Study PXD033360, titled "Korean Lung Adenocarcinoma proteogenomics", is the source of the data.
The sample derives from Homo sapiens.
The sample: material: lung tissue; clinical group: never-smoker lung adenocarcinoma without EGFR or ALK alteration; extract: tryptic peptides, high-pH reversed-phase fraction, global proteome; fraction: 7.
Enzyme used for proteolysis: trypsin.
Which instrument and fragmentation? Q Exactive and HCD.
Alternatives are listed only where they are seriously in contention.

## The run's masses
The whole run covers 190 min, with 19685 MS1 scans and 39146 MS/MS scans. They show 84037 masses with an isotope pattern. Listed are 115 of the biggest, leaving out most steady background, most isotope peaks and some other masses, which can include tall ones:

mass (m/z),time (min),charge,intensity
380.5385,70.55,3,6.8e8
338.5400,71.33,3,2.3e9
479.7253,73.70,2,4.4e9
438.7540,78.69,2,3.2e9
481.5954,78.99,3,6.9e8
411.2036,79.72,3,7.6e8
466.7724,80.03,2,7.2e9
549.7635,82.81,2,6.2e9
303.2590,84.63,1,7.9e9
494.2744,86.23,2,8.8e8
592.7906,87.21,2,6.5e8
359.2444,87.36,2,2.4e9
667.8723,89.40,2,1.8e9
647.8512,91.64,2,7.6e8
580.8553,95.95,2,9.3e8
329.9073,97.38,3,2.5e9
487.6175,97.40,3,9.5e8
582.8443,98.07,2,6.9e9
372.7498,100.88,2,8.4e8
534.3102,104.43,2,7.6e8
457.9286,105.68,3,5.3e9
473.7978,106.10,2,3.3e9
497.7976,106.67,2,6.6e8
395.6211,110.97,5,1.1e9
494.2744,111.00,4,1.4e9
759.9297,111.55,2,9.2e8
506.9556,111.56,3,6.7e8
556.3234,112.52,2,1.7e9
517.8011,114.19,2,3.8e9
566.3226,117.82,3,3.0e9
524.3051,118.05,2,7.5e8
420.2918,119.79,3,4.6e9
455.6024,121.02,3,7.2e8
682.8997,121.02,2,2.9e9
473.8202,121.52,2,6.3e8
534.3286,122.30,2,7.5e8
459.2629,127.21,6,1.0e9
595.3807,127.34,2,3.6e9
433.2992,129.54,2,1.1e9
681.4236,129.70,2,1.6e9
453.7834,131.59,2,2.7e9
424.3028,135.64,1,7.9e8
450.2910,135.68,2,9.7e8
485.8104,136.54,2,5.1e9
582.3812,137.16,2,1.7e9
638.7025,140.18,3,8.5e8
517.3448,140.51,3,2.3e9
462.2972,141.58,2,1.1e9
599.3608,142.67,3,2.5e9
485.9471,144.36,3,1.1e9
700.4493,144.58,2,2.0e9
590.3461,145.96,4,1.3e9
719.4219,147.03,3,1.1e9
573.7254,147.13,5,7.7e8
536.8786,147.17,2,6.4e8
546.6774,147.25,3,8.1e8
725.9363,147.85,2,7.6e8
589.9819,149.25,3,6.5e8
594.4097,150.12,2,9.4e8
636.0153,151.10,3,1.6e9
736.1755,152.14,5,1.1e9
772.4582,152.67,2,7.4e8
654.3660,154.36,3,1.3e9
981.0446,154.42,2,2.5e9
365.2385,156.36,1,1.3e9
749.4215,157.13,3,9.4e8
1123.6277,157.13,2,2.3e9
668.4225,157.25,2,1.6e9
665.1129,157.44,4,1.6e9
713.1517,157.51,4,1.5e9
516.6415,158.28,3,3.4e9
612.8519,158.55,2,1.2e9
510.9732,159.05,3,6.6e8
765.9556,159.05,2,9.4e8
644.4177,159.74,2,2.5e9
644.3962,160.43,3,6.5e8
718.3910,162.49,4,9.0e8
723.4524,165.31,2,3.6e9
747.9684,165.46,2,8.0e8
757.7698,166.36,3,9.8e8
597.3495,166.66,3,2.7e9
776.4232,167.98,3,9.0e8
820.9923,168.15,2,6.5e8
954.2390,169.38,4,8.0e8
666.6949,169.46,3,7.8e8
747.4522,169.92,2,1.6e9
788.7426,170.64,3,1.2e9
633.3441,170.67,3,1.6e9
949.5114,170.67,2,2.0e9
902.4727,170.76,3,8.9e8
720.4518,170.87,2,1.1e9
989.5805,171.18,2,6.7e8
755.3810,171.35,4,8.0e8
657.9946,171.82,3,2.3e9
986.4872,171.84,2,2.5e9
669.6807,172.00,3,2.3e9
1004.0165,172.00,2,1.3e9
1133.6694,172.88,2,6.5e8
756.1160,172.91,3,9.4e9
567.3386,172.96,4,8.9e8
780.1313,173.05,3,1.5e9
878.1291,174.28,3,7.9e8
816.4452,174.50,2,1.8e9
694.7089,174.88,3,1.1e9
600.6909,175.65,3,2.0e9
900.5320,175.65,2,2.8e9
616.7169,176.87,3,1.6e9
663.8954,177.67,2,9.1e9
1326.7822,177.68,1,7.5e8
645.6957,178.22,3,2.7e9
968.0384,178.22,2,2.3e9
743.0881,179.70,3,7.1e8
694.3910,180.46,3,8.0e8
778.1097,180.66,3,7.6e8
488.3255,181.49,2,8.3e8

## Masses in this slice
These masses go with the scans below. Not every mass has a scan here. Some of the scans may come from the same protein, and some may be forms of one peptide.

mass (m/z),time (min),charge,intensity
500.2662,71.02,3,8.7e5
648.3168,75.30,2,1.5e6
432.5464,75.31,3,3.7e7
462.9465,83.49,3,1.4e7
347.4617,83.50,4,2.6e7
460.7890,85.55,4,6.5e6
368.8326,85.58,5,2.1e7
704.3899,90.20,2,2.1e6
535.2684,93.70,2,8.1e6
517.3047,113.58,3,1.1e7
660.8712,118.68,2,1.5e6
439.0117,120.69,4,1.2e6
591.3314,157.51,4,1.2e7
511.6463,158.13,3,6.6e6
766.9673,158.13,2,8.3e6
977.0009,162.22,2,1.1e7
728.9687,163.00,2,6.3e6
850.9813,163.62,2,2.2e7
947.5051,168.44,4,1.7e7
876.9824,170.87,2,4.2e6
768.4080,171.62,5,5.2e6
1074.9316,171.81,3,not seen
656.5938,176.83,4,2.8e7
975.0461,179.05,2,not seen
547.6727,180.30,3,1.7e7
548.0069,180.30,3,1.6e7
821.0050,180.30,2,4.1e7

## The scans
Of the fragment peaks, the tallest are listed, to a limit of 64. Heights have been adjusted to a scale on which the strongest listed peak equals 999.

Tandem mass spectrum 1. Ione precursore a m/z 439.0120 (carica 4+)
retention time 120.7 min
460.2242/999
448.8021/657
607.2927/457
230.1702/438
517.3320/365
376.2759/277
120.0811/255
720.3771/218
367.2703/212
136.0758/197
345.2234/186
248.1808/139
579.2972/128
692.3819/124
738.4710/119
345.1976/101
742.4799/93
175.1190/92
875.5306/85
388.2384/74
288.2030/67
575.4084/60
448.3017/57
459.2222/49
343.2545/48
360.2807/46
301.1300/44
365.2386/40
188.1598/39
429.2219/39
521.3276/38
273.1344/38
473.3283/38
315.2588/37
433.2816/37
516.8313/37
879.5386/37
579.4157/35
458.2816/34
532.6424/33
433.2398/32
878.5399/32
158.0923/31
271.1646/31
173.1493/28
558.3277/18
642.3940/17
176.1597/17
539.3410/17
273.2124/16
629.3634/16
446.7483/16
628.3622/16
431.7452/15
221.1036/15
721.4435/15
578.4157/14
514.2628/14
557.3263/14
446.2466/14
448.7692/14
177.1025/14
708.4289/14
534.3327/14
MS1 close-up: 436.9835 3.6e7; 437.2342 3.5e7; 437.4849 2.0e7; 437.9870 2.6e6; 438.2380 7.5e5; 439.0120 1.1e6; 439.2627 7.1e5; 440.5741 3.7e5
Match: [+229.1629]-DDFLHYK[+229.1629]K[+229.1629] (confidence 99%)
Peak assignments:
* 120.0811 = imm F
* 136.0758 = imm Y
* 230.1702 = whole tag
* 273.1344 = int HY-CO
* 301.1300 = int HY
* 345.1976 = b1
* 345.2234 = y4+++
* 367.2703 = y2++
* 376.2759 = y1
* 429.2219 = b5++
* 448.8021 = y3++
* 460.2242 = b2
* 517.3320 = y4++
* 521.3276 = int YK[+229.1629]
* 579.2972 = a3
* 607.2927 = b3
* 692.3819 = a4
* 720.3771 = b4

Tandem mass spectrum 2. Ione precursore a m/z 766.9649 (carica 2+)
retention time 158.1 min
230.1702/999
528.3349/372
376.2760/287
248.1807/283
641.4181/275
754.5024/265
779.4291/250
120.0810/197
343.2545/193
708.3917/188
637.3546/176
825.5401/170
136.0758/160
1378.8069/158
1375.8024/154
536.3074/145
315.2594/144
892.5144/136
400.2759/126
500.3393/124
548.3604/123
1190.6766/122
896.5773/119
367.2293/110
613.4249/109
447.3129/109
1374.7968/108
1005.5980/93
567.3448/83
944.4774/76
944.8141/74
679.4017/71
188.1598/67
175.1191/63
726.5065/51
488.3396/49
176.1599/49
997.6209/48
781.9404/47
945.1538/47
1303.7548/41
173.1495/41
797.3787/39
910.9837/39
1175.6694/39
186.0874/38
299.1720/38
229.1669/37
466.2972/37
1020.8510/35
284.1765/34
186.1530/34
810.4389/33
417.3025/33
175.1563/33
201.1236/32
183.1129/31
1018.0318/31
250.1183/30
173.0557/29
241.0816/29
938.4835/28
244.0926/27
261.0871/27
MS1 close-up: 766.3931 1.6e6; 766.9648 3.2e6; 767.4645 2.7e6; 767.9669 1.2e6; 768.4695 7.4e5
Match: [+229.1629]-LGQLLAATC[+57.0215]K[+229.1629] (confidence 99%)
Peak assignments:
* 186.0874 = int GQ
* 230.1702 = whole tag
* 299.1720 = int GQL
* 315.2594 = a1
* 343.2545 = b1
* 376.2760 = y1
* 400.2759 = b2
* 500.3393 = a3
* 528.3349 = b3
* 536.3074 = y2
* 613.4249 = a4
* 637.3546 = y3
* 641.4181 = b4
* 708.3917 = y4
* 726.5065 = a5
* 754.5024 = b5
* 779.4291 = y5
* 825.5401 = b6
* 892.5144 = y6
* 896.5773 = b7
* 997.6209 = b8
* 1005.5980 = y7
* 1190.6766 = y9

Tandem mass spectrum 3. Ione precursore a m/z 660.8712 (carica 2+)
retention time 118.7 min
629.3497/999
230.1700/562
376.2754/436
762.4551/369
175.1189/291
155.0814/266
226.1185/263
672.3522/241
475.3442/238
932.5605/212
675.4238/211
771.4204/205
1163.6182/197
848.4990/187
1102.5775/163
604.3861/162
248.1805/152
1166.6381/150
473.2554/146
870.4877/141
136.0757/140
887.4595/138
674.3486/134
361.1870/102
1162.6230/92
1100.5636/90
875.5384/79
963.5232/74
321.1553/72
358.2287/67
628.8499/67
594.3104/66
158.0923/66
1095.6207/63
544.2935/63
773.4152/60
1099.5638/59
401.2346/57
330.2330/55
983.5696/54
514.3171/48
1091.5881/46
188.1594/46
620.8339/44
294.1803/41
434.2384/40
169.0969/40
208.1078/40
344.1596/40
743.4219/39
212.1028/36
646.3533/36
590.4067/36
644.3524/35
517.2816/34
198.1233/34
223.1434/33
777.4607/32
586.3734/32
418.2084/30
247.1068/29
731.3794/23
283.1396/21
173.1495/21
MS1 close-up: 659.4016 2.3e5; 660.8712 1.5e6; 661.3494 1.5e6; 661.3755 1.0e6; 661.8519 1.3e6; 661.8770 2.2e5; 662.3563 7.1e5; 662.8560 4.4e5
Match: GPAYGLSAEVK[+229.1629] (confidence 99%)
Peak assignments:
* 136.0757 = imm Y
* 155.0814 = b2
* 198.1233 = a3
* 208.1078 = b3-H2O
* 226.1185 = b3
* 230.1700 = whole tag
* 376.2754 = y1
* 475.3442 = y2
* 586.3734 = y3-H2O
* 604.3861 = y3
* 675.4238 = y4
* 762.4551 = y5
* 875.5384 = y6
* 932.5605 = y7
* 1095.6207 = y8

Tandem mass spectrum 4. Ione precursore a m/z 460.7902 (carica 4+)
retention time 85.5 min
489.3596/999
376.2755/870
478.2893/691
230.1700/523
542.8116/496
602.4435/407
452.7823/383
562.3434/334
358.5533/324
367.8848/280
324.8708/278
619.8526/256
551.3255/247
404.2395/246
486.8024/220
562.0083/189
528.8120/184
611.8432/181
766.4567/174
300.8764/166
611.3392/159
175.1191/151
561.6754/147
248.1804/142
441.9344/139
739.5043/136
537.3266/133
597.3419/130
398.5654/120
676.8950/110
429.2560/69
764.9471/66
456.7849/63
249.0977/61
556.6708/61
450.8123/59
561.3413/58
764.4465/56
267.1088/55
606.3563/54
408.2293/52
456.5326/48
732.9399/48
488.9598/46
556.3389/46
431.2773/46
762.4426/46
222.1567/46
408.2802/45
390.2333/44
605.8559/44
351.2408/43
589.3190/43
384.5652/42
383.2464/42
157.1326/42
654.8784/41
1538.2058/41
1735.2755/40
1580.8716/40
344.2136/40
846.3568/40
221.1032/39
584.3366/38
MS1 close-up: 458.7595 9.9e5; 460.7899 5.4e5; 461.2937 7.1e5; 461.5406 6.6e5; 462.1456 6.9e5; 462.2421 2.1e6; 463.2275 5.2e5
Match: [+229.1629]-NK[+229.1629]RDEHLLK[+229.1629] (confidence 99%)
Peak assignments:
* 230.1700 = whole tag
* 249.0977 = int EH-H2O
* 267.1088 = int EH
* 324.8708 = b4+++
* 344.2136 = b1
* 351.2408 = b2++
* 367.8848 = b5+++
* 376.2755 = y1
* 456.5326 = precursor-NH3++++
* 456.7849 = precursor-NH3++++ isotope
* 478.2893 = b4-NH3++
* 486.8024 = b4++
* 488.9598 = b8+++
* 489.3596 = y2
* 542.8116 = b5-NH3++
* 551.3255 = b5++
* 561.3413 = y7-H2O++
* 602.4435 = y3
* 611.3392 = b6-NH3++
* 611.8432 = b6-NH3++ isotope
* 619.8526 = b6++
* 732.9399 = b8++
* 739.5043 = y4

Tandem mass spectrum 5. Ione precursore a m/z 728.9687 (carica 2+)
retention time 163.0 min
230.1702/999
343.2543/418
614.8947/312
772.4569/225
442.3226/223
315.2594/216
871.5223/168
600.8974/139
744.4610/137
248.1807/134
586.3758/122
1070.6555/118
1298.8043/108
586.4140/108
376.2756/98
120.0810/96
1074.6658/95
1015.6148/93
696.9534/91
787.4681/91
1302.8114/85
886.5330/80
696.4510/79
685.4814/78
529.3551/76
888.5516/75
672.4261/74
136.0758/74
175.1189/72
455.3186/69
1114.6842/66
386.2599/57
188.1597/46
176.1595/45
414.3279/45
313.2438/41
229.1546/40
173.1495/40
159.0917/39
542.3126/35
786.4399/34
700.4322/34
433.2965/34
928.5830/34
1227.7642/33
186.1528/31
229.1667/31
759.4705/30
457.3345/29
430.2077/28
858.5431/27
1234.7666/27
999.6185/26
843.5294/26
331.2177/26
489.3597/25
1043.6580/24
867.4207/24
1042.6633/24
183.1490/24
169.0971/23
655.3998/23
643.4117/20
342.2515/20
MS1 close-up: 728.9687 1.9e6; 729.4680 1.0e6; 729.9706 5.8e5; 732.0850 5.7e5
Match: [+229.1629]-LVSGWVK[+229.1629]PI (confidence 99%)
Peak assignments:
* 159.0917 = imm W
* 229.1546 = y2
* 230.1702 = whole tag
* 315.2594 = a1
* 343.2543 = b1
* 414.3279 = a2
* 430.2077 = int VSGW
* 442.3226 = b2
* 529.3551 = b3
* 586.3758 = b4
* 586.4140 = y3
* 614.8947 = b7++
* 643.4117 = int WVK[+229.1629]
* 685.4814 = y4
* 700.4322 = int GWVK[+229.1629]
* 744.4610 = a5
* 772.4569 = b5
* 843.5294 = a6
* 871.5223 = b6
* 928.5830 = y6
* 1015.6148 = y7
* 1114.6842 = y8

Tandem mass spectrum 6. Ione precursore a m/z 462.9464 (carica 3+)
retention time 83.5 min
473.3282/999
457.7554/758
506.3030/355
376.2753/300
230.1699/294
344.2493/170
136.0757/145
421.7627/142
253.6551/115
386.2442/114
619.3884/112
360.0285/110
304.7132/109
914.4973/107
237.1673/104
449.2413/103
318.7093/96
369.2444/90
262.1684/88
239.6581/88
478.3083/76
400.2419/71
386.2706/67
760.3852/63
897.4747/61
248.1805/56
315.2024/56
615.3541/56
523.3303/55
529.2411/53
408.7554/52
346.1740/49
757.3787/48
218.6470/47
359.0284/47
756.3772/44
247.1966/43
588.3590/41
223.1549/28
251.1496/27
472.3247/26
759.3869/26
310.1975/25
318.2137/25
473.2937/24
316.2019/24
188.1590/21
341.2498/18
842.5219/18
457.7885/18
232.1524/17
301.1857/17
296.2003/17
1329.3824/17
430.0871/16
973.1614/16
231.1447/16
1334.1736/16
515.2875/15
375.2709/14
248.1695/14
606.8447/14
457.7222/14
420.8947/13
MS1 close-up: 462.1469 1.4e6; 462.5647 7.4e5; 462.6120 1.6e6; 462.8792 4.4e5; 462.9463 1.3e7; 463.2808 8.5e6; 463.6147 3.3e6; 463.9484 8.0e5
Match: [+229.1629]-RHLYDPK[+229.1629] (confidence 99%)
Peak assignments:
* 136.0757 = imm Y
* 223.1549 = int HL-CO
* 230.1699 = whole tag
* 237.1673 = y2++
* 251.1496 = int HL
* 253.6551 = b2-NH3++
* 262.1684 = b2++
* 310.1975 = b3-NH3++
* 318.7093 = b3++
* 376.2753 = y1
* 386.2706 = b1
* 400.2419 = b4++
* 449.2413 = b5-NH3++
* 457.7554 = b5++
* 473.3282 = y2
* 506.3030 = b2-NH3
* 523.3303 = b2
* 529.2411 = int HLYD
* 588.3590 = y3
* 619.3884 = b3-NH3
* 897.4747 = b5-NH3
* 914.4973 = b5

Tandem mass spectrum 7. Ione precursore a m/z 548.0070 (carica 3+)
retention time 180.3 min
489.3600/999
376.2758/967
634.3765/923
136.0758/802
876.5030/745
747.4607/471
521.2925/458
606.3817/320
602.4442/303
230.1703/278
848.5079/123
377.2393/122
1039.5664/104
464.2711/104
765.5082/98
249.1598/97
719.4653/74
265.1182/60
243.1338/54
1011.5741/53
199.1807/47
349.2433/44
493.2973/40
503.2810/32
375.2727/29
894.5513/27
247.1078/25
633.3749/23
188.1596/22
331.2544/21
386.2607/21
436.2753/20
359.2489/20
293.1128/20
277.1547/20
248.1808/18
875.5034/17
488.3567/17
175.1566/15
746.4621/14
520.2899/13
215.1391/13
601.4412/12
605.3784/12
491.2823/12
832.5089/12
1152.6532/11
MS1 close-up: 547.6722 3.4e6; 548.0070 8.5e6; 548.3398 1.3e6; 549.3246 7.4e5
Match: [+229.1629]-FSGLLEYLIK[+229.1629] via the M+1 peak (confidence 99%)
Peak assignments:
* 136.0758 = imm Y
* 215.1391 = int LE-CO
* 230.1703 = whole tag
* 243.1338 = int LE
* 249.1598 = int YL-CO
* 265.1182 = int EY-CO
* 277.1547 = int YL
* 293.1128 = int EY
* 349.2433 = a1
* 359.2489 = y1-NH3
* 376.2758 = y1
* 377.2393 = b1
* 436.2753 = a2
* 464.2711 = b2
* 489.3600 = y2
* 493.2973 = a3
* 503.2810 = b3-H2O
* 521.2925 = b3
* 602.4442 = y3
* 606.3817 = a4
* 634.3765 = b4
* 719.4653 = a5
* 747.4607 = b5
* 765.5082 = y4
* 848.5079 = a6
* 876.5030 = b6
* 894.5513 = y5
* 1011.5741 = a7
* 1039.5664 = b7
* 1152.6532 = b8

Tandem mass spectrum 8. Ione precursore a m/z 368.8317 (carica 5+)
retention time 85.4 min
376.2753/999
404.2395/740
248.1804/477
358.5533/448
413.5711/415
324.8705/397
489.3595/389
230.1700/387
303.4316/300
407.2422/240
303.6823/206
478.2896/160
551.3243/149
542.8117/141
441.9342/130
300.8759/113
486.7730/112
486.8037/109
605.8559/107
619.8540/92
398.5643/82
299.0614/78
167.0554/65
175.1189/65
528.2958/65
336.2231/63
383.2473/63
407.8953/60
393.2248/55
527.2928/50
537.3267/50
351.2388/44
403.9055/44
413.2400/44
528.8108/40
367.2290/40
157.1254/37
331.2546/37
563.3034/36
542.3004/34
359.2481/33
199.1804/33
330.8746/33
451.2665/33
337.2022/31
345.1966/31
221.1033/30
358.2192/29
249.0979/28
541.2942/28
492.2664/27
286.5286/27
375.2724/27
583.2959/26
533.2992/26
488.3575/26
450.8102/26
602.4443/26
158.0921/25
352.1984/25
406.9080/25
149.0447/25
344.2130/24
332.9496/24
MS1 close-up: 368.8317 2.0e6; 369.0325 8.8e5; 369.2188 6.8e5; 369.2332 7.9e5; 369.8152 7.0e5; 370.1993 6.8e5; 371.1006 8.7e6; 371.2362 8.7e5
Same neutral mass as scan 4, at another charge and at about the same time. Recurring here: scan 4's b2++, b4++, b4+++, b5++, b6++, y1, y2 and y3.
Match: [+229.1629]-NK[+229.1629]RDEHLLK[+229.1629] (confidence 98%)
Peak assignments:
* 230.1700 = whole tag
* 286.5286 = b3+++
* 324.8705 = b4+++
* 344.2130 = b1
* 351.2388 = b2++
* 359.2481 = y1-NH3
* 376.2753 = y1
* 413.5711 = b6+++
* 451.2665 = b7+++
* 478.2896 = b4-NH3++
* 486.8037 = b4++
* 489.3595 = y2
* 542.8117 = b5-NH3++
* 551.3243 = b5++
* 602.4443 = y3
* 619.8540 = b6++

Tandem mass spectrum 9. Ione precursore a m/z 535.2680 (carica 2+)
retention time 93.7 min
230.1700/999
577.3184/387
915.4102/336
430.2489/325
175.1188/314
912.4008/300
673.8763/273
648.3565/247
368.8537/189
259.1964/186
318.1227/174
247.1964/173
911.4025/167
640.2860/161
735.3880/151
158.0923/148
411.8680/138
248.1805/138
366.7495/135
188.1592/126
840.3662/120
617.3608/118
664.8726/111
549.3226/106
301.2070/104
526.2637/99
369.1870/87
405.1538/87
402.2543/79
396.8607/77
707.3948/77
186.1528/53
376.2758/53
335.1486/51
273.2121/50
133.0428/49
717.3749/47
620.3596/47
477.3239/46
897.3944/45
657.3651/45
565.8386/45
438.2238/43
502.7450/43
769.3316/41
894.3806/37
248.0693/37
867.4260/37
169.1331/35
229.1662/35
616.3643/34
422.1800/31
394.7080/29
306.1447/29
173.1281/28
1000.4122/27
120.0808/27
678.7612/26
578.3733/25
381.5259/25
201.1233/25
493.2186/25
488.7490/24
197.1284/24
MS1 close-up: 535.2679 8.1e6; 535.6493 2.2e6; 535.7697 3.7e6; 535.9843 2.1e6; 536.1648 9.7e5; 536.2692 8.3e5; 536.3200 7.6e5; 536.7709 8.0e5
Match: [+229.1629]-AEFASC[+57.0215]R (confidence 99%)
Peak assignments:
* 120.0808 = imm F
* 133.0428 = imm C(cam)
* 158.0923 = y1-NH3
* 175.1188 = y1
* 230.1700 = whole tag
* 273.2121 = a1
* 301.2070 = b1
* 306.1447 = int FAS
* 318.1227 = y2-NH3
* 335.1486 = y2
* 402.2543 = a2
* 405.1538 = y3-NH3
* 422.1800 = y3
* 430.2489 = b2
* 493.2186 = y4
* 526.2637 = precursor-H2O++
* 549.3226 = a3
* 577.3184 = b3
* 620.3596 = a4
* 640.2860 = y5
* 648.3565 = b4
* 707.3948 = a5
* 717.3749 = b5-H2O
* 735.3880 = b5
* 769.3316 = y6

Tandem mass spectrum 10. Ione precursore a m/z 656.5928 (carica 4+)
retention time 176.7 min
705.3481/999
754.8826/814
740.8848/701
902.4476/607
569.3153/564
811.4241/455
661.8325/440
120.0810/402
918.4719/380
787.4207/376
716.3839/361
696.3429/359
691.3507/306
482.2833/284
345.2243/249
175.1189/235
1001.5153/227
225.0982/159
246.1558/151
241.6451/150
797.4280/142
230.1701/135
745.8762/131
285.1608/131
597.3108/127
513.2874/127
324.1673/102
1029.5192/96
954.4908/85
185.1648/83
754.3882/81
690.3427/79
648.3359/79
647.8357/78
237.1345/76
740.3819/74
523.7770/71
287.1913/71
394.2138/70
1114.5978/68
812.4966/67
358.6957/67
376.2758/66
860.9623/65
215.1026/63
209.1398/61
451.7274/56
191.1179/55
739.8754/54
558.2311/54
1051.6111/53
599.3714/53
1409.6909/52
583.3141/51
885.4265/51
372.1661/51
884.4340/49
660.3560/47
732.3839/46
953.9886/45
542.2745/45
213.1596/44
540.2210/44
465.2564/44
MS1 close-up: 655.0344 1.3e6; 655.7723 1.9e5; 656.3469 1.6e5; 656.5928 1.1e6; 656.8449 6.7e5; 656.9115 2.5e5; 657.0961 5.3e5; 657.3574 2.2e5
Match: [+229.1629]-GPEFTREFESVLVDAFSHVAR via the M+1 peak (confidence 99%)
Peak assignments:
* 120.0810 = imm F
* 175.1189 = y1
* 185.1648 = int VL-CO
* 209.1398 = int HV-CO
* 213.1596 = int VL
* 215.1026 = int VD
* 225.0982 = int SH
* 230.1701 = whole tag
* 237.1345 = int HV
* 241.6451 = y4++
* 246.1558 = y2
* 285.1608 = y5++
* 287.1913 = b1
* 324.1673 = int SHV
* 345.2243 = y3
* 358.6957 = y6++
* 372.1661 = int FSH
* 394.2138 = y7++
* 451.7274 = y8++
* 465.2564 = y4-NH3
* 482.2833 = y4
* 513.2874 = b3
* 523.7770 = b7++
* 569.3153 = y5
* 597.3108 = b8++
* 660.3560 = b4
* 661.8325 = b9++
* 696.3429 = b10-H2O++
* 705.3481 = b10++
* 716.3839 = y6
* 745.8762 = b11-H2O++
* 754.8826 = b11++
* 787.4207 = y7
* 811.4241 = b12++
* 860.9623 = b13++
* 884.4340 = y8-H2O
* 885.4265 = y8-NH3
* 902.4476 = y8
* 918.4719 = b14++
* 953.9886 = b15++
* 954.4908 = b15++ isotope
* 1001.5153 = y9
* 1029.5192 = b7-NH3
* 1114.5978 = y10
* 1409.6909 = b10

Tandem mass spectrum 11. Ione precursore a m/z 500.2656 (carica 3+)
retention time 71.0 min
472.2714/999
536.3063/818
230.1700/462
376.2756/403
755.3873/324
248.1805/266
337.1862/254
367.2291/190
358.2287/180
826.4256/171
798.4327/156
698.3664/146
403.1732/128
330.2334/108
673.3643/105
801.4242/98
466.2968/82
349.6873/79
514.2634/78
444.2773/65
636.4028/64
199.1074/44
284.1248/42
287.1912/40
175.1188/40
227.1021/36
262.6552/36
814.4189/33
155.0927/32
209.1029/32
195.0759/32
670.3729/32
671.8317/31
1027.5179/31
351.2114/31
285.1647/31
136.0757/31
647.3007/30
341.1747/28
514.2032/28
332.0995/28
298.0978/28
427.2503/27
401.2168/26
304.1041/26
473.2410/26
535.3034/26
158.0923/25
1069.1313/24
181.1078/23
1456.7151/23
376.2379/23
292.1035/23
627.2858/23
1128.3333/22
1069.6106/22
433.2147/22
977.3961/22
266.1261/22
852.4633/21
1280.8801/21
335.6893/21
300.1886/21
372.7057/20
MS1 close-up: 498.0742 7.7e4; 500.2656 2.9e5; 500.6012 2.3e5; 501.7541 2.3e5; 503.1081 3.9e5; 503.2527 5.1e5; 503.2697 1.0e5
Match: [+229.1629]-GANPEGAHC[+57.0215]K[+229.1629] (confidence 99%)
Peak assignments:
* 181.1078 = int AH-CO
* 199.1074 = int PE-CO
* 209.1029 = int AH
* 227.1021 = int PE
* 230.1700 = whole tag
* 266.1261 = int GAH
* 284.1248 = int PEG
* 287.1912 = b1
* 298.0978 = int HC[+57.0215]
* 330.2334 = a2
* 337.1862 = y3++
* 358.2287 = b2
* 372.7057 = y4++
* 376.2756 = y1
* 401.2168 = y5++
* 444.2773 = a3
* 472.2714 = b3
* 473.2410 = b8-H2O++
* 514.2634 = y7++
* 536.3063 = y2
* 670.3729 = a5
* 673.3643 = y3
* 698.3664 = b5
* 755.3873 = b6
* 798.4327 = a7
* 801.4242 = y5
* 826.4256 = b7
* 1027.5179 = y7

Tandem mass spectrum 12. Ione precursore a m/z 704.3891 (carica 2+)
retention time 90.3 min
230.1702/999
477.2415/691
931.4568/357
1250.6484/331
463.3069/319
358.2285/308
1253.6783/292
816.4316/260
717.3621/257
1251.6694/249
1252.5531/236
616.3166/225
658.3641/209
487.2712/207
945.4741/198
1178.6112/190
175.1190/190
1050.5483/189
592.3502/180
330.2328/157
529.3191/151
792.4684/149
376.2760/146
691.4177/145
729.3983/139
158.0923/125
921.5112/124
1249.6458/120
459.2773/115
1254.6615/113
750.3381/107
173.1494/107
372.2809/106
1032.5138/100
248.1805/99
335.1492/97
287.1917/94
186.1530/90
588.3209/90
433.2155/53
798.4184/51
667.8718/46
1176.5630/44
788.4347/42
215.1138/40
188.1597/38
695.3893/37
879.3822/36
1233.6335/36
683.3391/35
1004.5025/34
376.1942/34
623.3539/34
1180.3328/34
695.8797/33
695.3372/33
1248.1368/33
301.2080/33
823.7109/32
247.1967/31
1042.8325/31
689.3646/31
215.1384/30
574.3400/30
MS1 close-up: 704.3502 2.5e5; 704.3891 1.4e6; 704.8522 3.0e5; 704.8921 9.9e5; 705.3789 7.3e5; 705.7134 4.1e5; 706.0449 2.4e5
Match: [+229.1629]-QEETVESK[+229.1629] (confidence 99%)
Peak assignments:
* 230.1702 = whole tag
* 330.2328 = a1
* 358.2285 = b1
* 376.2760 = y1
* 459.2773 = a2
* 463.3069 = y2
* 487.2712 = b2
* 574.3400 = y3-H2O
* 588.3209 = a3
* 592.3502 = y3
* 616.3166 = b3
* 689.3646 = a4
* 691.4177 = y4
* 695.3893 = precursor-H2O++
* 695.8797 = precursor-NH3++
* 717.3621 = b4
* 788.4347 = a5
* 792.4684 = y5
* 798.4184 = b5-H2O
* 816.4316 = b5
* 921.5112 = y6
* 945.4741 = b6
* 1032.5138 = b7
* 1050.5483 = y7

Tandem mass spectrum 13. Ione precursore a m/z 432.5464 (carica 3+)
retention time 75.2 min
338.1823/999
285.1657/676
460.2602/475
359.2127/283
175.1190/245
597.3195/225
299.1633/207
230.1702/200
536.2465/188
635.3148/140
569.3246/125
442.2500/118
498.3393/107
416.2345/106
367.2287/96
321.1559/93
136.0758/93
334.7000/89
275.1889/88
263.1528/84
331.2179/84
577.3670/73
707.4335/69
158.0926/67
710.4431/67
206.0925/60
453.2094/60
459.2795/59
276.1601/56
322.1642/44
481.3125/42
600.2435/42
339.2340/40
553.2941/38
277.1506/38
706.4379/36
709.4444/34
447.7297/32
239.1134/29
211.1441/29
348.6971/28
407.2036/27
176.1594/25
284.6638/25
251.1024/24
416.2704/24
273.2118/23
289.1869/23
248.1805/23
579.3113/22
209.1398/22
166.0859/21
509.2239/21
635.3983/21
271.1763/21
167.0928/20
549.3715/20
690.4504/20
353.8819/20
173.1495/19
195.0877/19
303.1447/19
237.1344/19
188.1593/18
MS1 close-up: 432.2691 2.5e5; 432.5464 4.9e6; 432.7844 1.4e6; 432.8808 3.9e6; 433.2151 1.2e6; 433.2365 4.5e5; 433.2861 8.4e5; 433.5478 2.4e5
Match: [+229.1629]-ETHVM[+15.9949]DYR (confidence 99%)
Peak assignments:
* 136.0758 = imm Y
* 158.0926 = y1-NH3
* 175.1190 = y1
* 209.1398 = int HV-CO
* 230.1702 = whole tag
* 237.1344 = int HV
* 239.1134 = int TH
* 299.1633 = b3++
* 321.1559 = y2-NH3
* 331.2179 = a1
* 338.1823 = y2
* 348.6971 = b4++
* 359.2127 = b1
* 442.2500 = b2-H2O
* 453.2094 = y3
* 460.2602 = b2
* 536.2465 = y4-CH4SO
* 569.3246 = a3
* 579.3113 = b3-H2O
* 597.3195 = b3
* 600.2435 = y4
* 635.3148 = y5-CH4SO

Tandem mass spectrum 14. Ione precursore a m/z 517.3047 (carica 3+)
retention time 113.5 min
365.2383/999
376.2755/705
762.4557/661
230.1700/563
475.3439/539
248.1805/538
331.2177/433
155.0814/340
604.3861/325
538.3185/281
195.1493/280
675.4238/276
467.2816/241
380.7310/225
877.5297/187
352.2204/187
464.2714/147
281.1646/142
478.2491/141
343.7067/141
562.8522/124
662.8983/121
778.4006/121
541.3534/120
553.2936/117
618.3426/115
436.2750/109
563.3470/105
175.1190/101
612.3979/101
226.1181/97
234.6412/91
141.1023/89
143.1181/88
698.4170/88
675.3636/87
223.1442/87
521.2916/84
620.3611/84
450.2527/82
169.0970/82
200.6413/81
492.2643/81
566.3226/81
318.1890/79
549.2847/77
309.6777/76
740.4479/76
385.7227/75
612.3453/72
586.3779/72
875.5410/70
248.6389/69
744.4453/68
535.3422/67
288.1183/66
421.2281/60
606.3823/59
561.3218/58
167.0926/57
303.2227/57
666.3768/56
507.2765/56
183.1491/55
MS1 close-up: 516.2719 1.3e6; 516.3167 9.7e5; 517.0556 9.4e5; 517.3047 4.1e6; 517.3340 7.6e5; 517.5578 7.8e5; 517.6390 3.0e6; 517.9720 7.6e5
Compared with scan 3, the neutral mass is about 229.16 Da heavier. Shared peaks include that scan's y1, y2, y3, y4, y5 and y6.
Match: [+229.1629]-GPAYGLSAEVK[+229.1629] (confidence 99%)
Peak assignments:
* 230.1700 = whole tag
* 288.1183 = int SAE
* 376.2755 = y1
* 475.3439 = y2
* 586.3779 = y3-H2O
* 604.3861 = y3
* 618.3426 = b4
* 675.3636 = b5
* 675.4238 = y4
* 744.4453 = y5-H2O
* 762.4557 = y5
* 875.5410 = y6

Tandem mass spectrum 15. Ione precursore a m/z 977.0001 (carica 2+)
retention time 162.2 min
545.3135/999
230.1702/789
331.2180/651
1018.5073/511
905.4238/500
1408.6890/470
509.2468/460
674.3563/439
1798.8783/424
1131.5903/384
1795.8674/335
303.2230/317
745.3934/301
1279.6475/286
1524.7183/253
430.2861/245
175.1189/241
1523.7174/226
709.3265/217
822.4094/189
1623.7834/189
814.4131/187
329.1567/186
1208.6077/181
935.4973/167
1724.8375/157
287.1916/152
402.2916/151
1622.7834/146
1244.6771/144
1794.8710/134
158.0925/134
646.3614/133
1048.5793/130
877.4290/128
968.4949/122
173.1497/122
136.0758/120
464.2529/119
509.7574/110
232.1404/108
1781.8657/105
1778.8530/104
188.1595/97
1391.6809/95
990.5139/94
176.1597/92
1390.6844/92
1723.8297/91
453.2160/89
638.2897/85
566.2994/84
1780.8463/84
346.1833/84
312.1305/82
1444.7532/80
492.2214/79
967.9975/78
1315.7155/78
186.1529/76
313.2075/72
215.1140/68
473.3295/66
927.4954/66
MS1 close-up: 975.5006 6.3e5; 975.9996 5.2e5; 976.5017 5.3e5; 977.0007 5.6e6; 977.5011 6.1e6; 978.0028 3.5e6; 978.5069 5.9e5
Match: [+229.1629]-TVDEAC[+57.0215]LLLAEYNGR (confidence 99%)
Peak assignments:
* 136.0758 = imm Y
* 158.0925 = y1-NH3
* 175.1189 = y1
* 215.1140 = y2-NH3
* 230.1702 = whole tag
* 232.1404 = y2
* 303.2230 = a1
* 329.1567 = y3-NH3
* 331.2180 = b1
* 346.1833 = y3
* 402.2916 = a2
* 430.2861 = b2
* 492.2214 = y4-NH3
* 509.2468 = y4
* 545.3135 = b3
* 638.2897 = y5
* 646.3614 = a4
* 674.3563 = b4
* 709.3265 = y6
* 745.3934 = b5
* 822.4094 = y7
* 877.4290 = a6
* 905.4238 = b6
* 935.4973 = y8
* 967.9975 = precursor-H2O++
* 968.4949 = precursor-NH3++
* 990.5139 = a7
* 1018.5073 = b7
* 1048.5793 = y9
* 1131.5903 = b8
* 1208.6077 = y10
* 1244.6771 = b9
* 1279.6475 = y11
* 1315.7155 = b10
* 1390.6844 = y12-H2O
* 1391.6809 = y12-H2O isotope
* 1408.6890 = y12
* 1444.7532 = b11
* 1523.7174 = y13
* 1524.7183 = y13 isotope
* 1622.7834 = y14
* 1623.7834 = y14 isotope

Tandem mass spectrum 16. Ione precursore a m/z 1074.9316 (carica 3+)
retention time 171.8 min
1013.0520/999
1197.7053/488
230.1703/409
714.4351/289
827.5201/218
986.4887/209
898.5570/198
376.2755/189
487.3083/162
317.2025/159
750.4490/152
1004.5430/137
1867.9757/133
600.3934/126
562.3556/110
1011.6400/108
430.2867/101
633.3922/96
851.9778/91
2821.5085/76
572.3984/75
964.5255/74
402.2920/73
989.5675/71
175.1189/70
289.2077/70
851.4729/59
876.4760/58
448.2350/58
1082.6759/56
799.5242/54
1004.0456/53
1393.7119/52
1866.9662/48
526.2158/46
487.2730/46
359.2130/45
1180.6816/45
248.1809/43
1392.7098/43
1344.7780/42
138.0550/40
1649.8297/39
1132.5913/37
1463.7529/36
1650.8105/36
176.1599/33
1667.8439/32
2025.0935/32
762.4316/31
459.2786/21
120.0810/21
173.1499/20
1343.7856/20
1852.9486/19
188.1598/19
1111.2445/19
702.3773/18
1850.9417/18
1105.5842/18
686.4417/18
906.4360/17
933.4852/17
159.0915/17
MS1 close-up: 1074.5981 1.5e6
Match: [+229.1629]-SLGLNLALADPPESDRLQILNEAWK[+229.1629] via the M+1 peak (confidence 99%)
Peak assignments:
* 159.0915 = imm W
* 230.1703 = whole tag
* 289.2077 = a1
* 317.2025 = b1
* 376.2755 = y1
* 402.2920 = a2
* 430.2867 = b2
* 487.3083 = b3
* 526.2158 = int PPESD
* 562.3556 = y2
* 572.3984 = a4
* 600.3934 = b4
* 633.3922 = y3
* 686.4417 = a5
* 714.4351 = b5
* 750.4490 = y10++
* 762.4316 = y4
* 799.5242 = a6
* 827.5201 = b6
* 851.4729 = y12++
* 851.9778 = y12++ isotope
* 876.4760 = y5
* 898.5570 = b7
* 964.5255 = y14++
* 989.5675 = y6
* 1004.0456 = y15-H2O++
* 1004.5430 = y15-NH3++
* 1011.6400 = b8
* 1013.0520 = y15++
* 1082.6759 = b9
* 1180.6816 = b10-NH3
* 1197.7053 = b10
* 1343.7856 = y9
* 1344.7780 = y9 isotope
* 2025.0935 = y15

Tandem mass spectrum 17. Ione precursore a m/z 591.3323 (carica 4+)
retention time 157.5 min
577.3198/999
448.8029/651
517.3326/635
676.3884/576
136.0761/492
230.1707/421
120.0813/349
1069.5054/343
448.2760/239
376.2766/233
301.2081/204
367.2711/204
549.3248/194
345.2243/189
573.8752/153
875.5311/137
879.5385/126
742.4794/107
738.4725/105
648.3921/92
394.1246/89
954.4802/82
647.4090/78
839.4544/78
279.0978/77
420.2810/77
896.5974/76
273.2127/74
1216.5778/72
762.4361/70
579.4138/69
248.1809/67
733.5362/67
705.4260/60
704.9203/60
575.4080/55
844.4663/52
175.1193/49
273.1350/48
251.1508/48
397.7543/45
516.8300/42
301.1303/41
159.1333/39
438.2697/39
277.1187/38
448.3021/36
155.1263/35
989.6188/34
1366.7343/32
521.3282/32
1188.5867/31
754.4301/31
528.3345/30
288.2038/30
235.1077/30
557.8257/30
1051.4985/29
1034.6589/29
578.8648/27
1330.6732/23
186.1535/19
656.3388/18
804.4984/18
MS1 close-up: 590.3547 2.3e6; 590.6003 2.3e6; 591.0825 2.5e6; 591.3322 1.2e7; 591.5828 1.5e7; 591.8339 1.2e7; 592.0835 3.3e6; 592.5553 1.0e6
Against scan 1, this peptide measures about 609.28 Da heavier. Shared peaks include scan 1's y1, y2++, y3++, y4++ and y4+++. Moved by the same mass: scan 1's b1 to 954.4802 (b6 here), b2 to 1069.5054 (b7 here), b3 to 1216.5778 (b8 here).
Match: [+229.1629]-AFEVYDDFLHYK[+229.1629]K[+229.1629] (confidence 99%)
Peak assignments:
* 120.0813 = imm F
* 136.0761 = imm Y
* 230.1707 = whole tag
* 251.1508 = int LH
* 273.1350 = int HY-CO
* 273.2127 = a1
* 277.1187 = int FE
* 279.0978 = int YD
* 301.1303 = int HY
* 301.2081 = b1
* 345.2243 = y4+++
* 367.2711 = y2++
* 376.2766 = y1
* 394.1246 = int YDD
* 420.2810 = a2
* 448.2760 = b2
* 448.8029 = y3++
* 517.3326 = y4++
* 521.3282 = int YK[+229.1629]
* 549.3248 = a3
* 573.8752 = y5++
* 577.3198 = b3
* 647.4090 = y6++
* 648.3921 = a4
* 676.3884 = b4
* 704.9203 = y7++
* 705.4260 = y7++ isotope
* 733.5362 = y2
* 762.4361 = y8++
* 839.4544 = b5
* 896.5974 = y3
* 954.4802 = b6
* 1051.4985 = b7-H2O
* 1069.5054 = b7
* 1188.5867 = a8
* 1216.5778 = b8

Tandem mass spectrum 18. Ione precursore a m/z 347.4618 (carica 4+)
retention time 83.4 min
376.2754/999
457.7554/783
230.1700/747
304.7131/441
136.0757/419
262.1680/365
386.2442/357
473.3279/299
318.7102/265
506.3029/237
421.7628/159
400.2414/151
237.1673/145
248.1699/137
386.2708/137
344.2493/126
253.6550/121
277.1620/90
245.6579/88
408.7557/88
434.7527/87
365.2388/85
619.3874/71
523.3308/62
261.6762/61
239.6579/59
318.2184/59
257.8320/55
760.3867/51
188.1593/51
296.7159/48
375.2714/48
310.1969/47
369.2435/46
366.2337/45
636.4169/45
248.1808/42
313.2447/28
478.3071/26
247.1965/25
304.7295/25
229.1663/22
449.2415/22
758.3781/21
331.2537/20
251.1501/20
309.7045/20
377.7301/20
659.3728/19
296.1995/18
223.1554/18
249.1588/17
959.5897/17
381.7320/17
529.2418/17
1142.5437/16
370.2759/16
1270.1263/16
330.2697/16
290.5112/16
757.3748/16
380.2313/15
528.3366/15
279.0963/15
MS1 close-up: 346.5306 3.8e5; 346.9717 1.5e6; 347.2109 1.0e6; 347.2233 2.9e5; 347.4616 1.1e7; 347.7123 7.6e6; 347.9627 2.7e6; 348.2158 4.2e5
The same neutral mass as scan 6, at another charge and at about the same time. The peaks in common include scan 6's b2, b2++, b3++, b4++, b5++, y1, y2 and y2++.
Match: [+229.1629]-RHLYDPK[+229.1629] (confidence 99%)
Peak assignments:
* 136.0757 = imm Y
* 223.1554 = int HL-CO
* 230.1700 = whole tag
* 237.1673 = y2++
* 251.1501 = int HL
* 253.6550 = b2-NH3++
* 262.1680 = b2++
* 279.0963 = int YD
* 309.7045 = b3-H2O++
* 310.1969 = b3-NH3++
* 318.7102 = b3++
* 376.2754 = y1
* 386.2708 = b1
* 400.2414 = b4++
* 449.2415 = b5-NH3++
* 457.7554 = b5++
* 473.3279 = y2
* 506.3029 = b2-NH3
* 523.3308 = b2
* 529.2418 = int HLYD
* 619.3874 = b3-NH3
* 636.4169 = b3

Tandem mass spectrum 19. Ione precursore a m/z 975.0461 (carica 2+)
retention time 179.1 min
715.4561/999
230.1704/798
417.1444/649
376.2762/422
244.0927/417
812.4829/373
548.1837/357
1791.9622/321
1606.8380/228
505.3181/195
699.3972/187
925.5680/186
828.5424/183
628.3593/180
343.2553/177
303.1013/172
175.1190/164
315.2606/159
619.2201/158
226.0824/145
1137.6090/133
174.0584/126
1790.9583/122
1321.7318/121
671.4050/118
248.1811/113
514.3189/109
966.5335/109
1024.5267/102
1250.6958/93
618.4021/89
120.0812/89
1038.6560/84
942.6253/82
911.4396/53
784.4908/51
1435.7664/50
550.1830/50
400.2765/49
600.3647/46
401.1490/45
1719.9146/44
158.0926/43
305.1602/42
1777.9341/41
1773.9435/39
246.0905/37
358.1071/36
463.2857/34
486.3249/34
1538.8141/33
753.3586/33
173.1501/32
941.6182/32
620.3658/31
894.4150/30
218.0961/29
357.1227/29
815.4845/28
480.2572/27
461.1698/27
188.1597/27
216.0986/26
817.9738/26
Match: [+229.1629]-LGNNALLLNSVMSAFR (confidence 99%)
Peak assignments:
* 120.0812 = imm F
* 158.0926 = y1-NH3
* 175.1190 = y1
* 230.1704 = whole tag
* 305.1602 = y2-NH3
* 315.2606 = a1
* 343.2553 = b1
* 400.2765 = b2
* 480.2572 = y4
* 486.3249 = a3
* 514.3189 = b3
* 600.3647 = a4
* 628.3593 = b4
* 671.4050 = a5
* 699.3972 = b5
* 784.4908 = a6
* 812.4829 = b6
* 894.4150 = y8-NH3
* 911.4396 = y8
* 925.5680 = b7
* 966.5335 = precursor-NH3++
* 1024.5267 = y9
* 1038.6560 = b8
* 1137.6090 = y10
* 1250.6958 = y11
* 1321.7318 = y12
* 1435.7664 = y13
* 1606.8380 = y15

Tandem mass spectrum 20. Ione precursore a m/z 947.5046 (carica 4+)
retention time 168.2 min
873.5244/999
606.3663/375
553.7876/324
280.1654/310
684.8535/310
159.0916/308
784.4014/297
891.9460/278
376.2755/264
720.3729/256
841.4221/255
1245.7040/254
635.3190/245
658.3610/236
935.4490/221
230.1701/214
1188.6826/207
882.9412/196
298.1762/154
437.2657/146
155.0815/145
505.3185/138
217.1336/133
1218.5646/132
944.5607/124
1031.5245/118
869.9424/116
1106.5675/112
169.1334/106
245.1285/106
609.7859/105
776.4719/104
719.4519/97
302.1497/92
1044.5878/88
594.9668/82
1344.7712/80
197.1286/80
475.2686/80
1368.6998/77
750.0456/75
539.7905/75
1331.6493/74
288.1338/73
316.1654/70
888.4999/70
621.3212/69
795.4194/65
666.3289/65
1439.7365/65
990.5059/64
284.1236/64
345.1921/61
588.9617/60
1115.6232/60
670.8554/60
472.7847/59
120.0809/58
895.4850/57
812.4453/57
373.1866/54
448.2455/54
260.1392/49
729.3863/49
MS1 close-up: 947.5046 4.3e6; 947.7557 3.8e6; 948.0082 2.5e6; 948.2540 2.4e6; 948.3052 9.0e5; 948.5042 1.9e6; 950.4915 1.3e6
Match: [+229.1629]-EALDHM[+15.9949]VEYVAQNTPVTWLVGPFAPGITEK[+229.1629] (confidence 90%)
Peak assignments:
* 120.0809 = imm F
* 159.0916 = imm W
* 230.1701 = whole tag
* 280.1654 = int TPV-H2O
* 298.1762 = int TPV
* 302.1497 = int GPF
* 316.1654 = int PFA
* 373.1866 = int GPFA
* 376.2755 = y1
* 437.2657 = y6++
* 472.7847 = y7++
* 505.3185 = y2
* 606.3663 = y3
* 658.3610 = b4
* 719.4519 = y4
* 776.4719 = y5
* 795.4194 = b5
* 873.5244 = y6
* 944.5607 = y7
* 1106.5675 = b8-CH4SO
* 1188.6826 = y9
* 1245.7040 = y10
* 1344.7712 = y11
* 1368.6998 = b10-CH4SO
* 1439.7365 = b11-CH4SO

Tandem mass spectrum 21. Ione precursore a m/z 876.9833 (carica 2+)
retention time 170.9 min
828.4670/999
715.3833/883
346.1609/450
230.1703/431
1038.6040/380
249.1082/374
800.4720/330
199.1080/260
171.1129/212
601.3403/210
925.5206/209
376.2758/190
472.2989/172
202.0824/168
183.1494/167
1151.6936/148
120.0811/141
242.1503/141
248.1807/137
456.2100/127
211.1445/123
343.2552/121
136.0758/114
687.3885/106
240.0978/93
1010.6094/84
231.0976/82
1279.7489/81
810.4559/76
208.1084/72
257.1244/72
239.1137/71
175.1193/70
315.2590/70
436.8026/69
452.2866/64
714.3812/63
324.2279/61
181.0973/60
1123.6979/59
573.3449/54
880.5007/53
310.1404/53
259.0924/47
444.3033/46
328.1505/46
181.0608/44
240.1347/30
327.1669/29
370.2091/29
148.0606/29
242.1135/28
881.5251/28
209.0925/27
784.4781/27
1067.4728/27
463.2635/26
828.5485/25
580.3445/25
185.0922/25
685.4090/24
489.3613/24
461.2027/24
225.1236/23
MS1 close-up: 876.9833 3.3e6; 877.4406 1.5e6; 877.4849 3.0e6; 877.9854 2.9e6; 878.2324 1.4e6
Match: [+229.1629]-LEENLPILQQPTE (confidence 99%)
Peak assignments:
* 148.0606 = y1
* 171.1129 = int PT-CO
* 181.0973 = int PT-H2O
* 183.1494 = int LP-CO
* 199.1080 = int PT
* 211.1445 = int LP
* 230.1703 = whole tag
* 231.0976 = y2-H2O
* 242.1503 = int LQ
* 249.1082 = y2
* 257.1244 = int QQ
* 259.0924 = int EE
* 315.2590 = a1
* 324.2279 = int LPI
* 327.1669 = int QPT
* 328.1505 = y3-H2O
* 343.2552 = b1
* 346.1609 = y3
* 370.2091 = int LQQ
* 444.3033 = a2
* 452.2866 = int PILQ
* 456.2100 = y4-H2O
* 472.2989 = b2
* 573.3449 = a3
* 580.3445 = int PILQQ
* 601.3403 = b3
* 687.3885 = a4
* 715.3833 = b4
* 800.4720 = a5
* 810.4559 = b5-H2O
* 828.4670 = b5
* 925.5206 = b6
* 1010.6094 = a7
* 1038.6040 = b7
* 1123.6979 = a8
* 1151.6936 = b8
* 1279.7489 = b9

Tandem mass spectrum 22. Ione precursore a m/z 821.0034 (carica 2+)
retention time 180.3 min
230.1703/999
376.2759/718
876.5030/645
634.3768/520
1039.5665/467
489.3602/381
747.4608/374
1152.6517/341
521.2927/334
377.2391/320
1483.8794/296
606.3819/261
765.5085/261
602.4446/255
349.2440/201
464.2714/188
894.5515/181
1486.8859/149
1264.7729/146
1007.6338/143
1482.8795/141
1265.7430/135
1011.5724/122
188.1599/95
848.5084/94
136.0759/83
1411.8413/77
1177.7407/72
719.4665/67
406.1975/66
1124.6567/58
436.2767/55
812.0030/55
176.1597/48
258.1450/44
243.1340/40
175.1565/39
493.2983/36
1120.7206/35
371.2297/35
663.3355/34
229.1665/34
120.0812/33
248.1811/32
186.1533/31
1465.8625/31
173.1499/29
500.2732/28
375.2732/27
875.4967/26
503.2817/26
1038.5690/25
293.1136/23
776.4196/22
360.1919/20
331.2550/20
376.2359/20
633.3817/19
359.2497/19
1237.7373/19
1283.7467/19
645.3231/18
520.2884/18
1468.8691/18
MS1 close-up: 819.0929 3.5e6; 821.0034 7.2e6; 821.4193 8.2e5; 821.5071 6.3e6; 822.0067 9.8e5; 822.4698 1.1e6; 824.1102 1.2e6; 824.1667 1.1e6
Match: [+229.1629]-FSGLLEYLIK[+229.1629] (confidence 99%)
Peak assignments:
* 120.0812 = imm F
* 136.0759 = imm Y
* 230.1703 = whole tag
* 243.1340 = int LE
* 258.1450 = int SGL
* 293.1136 = int EY
* 349.2440 = a1
* 359.2497 = y1-NH3
* 371.2297 = int SGLL
* 376.2759 = y1
* 377.2391 = b1
* 406.1975 = int LEY
* 436.2767 = a2
* 464.2714 = b2
* 489.3602 = y2
* 493.2983 = a3
* 503.2817 = b3-H2O
* 521.2927 = b3
* 602.4446 = y3
* 606.3819 = a4
* 634.3768 = b4
* 719.4665 = a5
* 747.4608 = b5
* 765.5085 = y4
* 812.0030 = precursor-H2O++
* 848.5084 = a6
* 876.5030 = b6
* 894.5515 = y5
* 1007.6338 = y6
* 1011.5724 = a7
* 1039.5665 = b7
* 1120.7206 = y7
* 1124.6567 = a8
* 1152.6517 = b8
* 1177.7407 = y8
* 1237.7373 = a9
* 1264.7729 = y9
* 1265.7430 = b9

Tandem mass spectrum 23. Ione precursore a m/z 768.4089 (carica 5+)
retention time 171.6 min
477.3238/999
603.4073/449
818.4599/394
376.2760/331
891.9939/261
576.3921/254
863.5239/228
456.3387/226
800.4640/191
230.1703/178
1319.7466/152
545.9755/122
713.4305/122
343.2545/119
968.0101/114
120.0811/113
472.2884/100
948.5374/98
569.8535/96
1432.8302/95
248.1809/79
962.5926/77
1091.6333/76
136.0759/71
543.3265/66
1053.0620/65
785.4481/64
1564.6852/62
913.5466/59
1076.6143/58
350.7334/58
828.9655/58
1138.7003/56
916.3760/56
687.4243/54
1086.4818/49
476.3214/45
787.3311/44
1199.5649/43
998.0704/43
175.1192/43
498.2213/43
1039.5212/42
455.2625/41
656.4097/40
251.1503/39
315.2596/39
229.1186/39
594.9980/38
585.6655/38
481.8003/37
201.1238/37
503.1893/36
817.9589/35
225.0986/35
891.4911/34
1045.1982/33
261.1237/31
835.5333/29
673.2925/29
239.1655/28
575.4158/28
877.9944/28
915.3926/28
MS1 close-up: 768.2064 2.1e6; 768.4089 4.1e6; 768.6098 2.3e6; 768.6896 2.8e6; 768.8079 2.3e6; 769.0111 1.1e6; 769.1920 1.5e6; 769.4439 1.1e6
Match: [+229.1629]-LIFPYVELDLHSYDLGIENRDATNDQVTK[+229.1629] via the M+1 peak (confidence 95%)
Peak assignments:
* 120.0811 = imm F
* 136.0759 = imm Y
* 201.1238 = int VT
* 225.0986 = int HS
* 229.1186 = int VE
* 230.1703 = whole tag
* 239.1655 = y2++
* 251.1503 = int LH
* 261.1237 = int PY
* 315.2596 = a1
* 343.2545 = b1
* 376.2760 = y1
* 456.3387 = b2
* 477.3238 = y2
* 503.1893 = int HSYD
* 575.4158 = a3
* 576.3921 = y3
* 603.4073 = b3
* 687.4243 = y4-NH3
* 785.4481 = b11++
* 828.9655 = b12++
* 835.5333 = a5
* 863.5239 = b5
* 962.5926 = b6
* 968.0101 = b14++
* 1045.1982 = b25+++
* 1053.0620 = b16++
* 1091.6333 = b7
* 1319.7466 = b9
* 1432.8302 = b10

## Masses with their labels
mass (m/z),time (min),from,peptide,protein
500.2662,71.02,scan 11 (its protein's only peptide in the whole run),[+229.1629]-GANPEGAHC[+57.0215]K[+229.1629],PCDHGC3 (rests on one peptide)
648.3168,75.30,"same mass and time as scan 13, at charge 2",[+229.1629]-ETHVM[+15.9949]DYR,PSME2
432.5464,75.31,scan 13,[+229.1629]-ETHVM[+15.9949]DYR,PSME2
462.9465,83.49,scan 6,[+229.1629]-RHLYDPK[+229.1629],CNN1 (or a close relative)
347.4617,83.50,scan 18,[+229.1629]-RHLYDPK[+229.1629],CNN1 (or a close relative)
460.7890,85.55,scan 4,[+229.1629]-NK[+229.1629]RDEHLLK[+229.1629],KPNA3 (or a close relative)
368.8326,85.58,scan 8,[+229.1629]-NK[+229.1629]RDEHLLK[+229.1629],KPNA3 (or a close relative)
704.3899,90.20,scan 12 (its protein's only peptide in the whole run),[+229.1629]-QEETVESK[+229.1629],PHF3 (rests on one peptide)
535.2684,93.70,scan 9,[+229.1629]-AEFASC[+57.0215]R,VPS35L
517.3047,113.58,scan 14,[+229.1629]-GPAYGLSAEVK[+229.1629],CNN1
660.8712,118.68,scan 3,GPAYGLSAEVK[+229.1629],CNN1
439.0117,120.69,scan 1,[+229.1629]-DDFLHYK[+229.1629]K[+229.1629],CTSC
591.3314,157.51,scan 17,[+229.1629]-AFEVYDDFLHYK[+229.1629]K[+229.1629],CTSC
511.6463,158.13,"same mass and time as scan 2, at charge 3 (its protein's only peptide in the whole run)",[+229.1629]-LGQLLAATC[+57.0215]K[+229.1629],INTS8 (rests on one peptide)
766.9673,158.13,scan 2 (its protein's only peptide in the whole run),[+229.1629]-LGQLLAATC[+57.0215]K[+229.1629],INTS8 (rests on one peptide)
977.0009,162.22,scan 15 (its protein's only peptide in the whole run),[+229.1629]-TVDEAC[+57.0215]LLLAEYNGR,RPRD1B (rests on one peptide)
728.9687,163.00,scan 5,[+229.1629]-LVSGWVK[+229.1629]PI,IDH1
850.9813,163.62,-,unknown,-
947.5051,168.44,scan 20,[+229.1629]-EALDHM[+15.9949]VEYVAQNTPVTWLVGPFAPGITEK[+229.1629],PLIN3
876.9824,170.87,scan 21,[+229.1629]-LEENLPILQQPTE,PLIN3
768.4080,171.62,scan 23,[+229.1629]-LIFPYVELDLHSYDLGIENRDATNDQVTK[+229.1629] via the M+1 peak,IDH1
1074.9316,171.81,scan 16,[+229.1629]-SLGLNLALADPPESDRLQILNEAWK[+229.1629] via the M+1 peak,VPS35L
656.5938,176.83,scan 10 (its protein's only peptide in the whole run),[+229.1629]-GPEFTREFESVLVDAFSHVAR via the M+1 peak,RPRD1B (rests on one peptide)
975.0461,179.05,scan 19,[+229.1629]-LGNNALLLNSVMSAFR,VPS35L
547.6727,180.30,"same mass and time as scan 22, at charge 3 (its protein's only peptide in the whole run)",[+229.1629]-FSGLLEYLIK[+229.1629],SAMD9 (rests on one peptide)
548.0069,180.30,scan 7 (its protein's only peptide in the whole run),[+229.1629]-FSGLLEYLIK[+229.1629] via the M+1 peak,SAMD9 (rests on one peptide)
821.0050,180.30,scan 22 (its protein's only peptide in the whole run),[+229.1629]-FSGLLEYLIK[+229.1629],SAMD9 (rests on one peptide)

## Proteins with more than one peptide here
- Scans 1 and 17: 2 peptides of Dipeptidyl peptidase 1 (CTSC, P53634). These scans cover residues 373-385 of its 463 residues.
- Scans 3, 6, 14 and 18: 2 peptides of Calponin-1 (CNN1, P51911). These scans cover residues 9-19 and 186-192 of its 297 residues. 1 of the peptides could also come from a close relative.
- Scans 5 and 23: 2 peptides of Isocitrate dehydrogenase [NADP] cytoplasmic (IDH1, O75874). These scans cover residues 30-58 and 120-128 of its 414 residues.
- Scans 9, 16 and 19: 3 peptides of VPS35 endosomal protein-sorting factor-like (VPS35L, Q7Z3J2). These scans cover residues 15-21, 421-436 and 467-491 of its 963 residues.
- Scans 10 and 15: 2 peptides of Regulation of nuclear pre-mRNA domain-containing protein 1B (RPRD1B, Q9NQG5). These scans cover residues 74-94 and 229-243 of its 326 residues.
- Scans 20 and 21: 2 peptides of Perilipin-3 (PLIN3, O60664). These scans cover residues 103-115 and 399-428 of its 434 residues.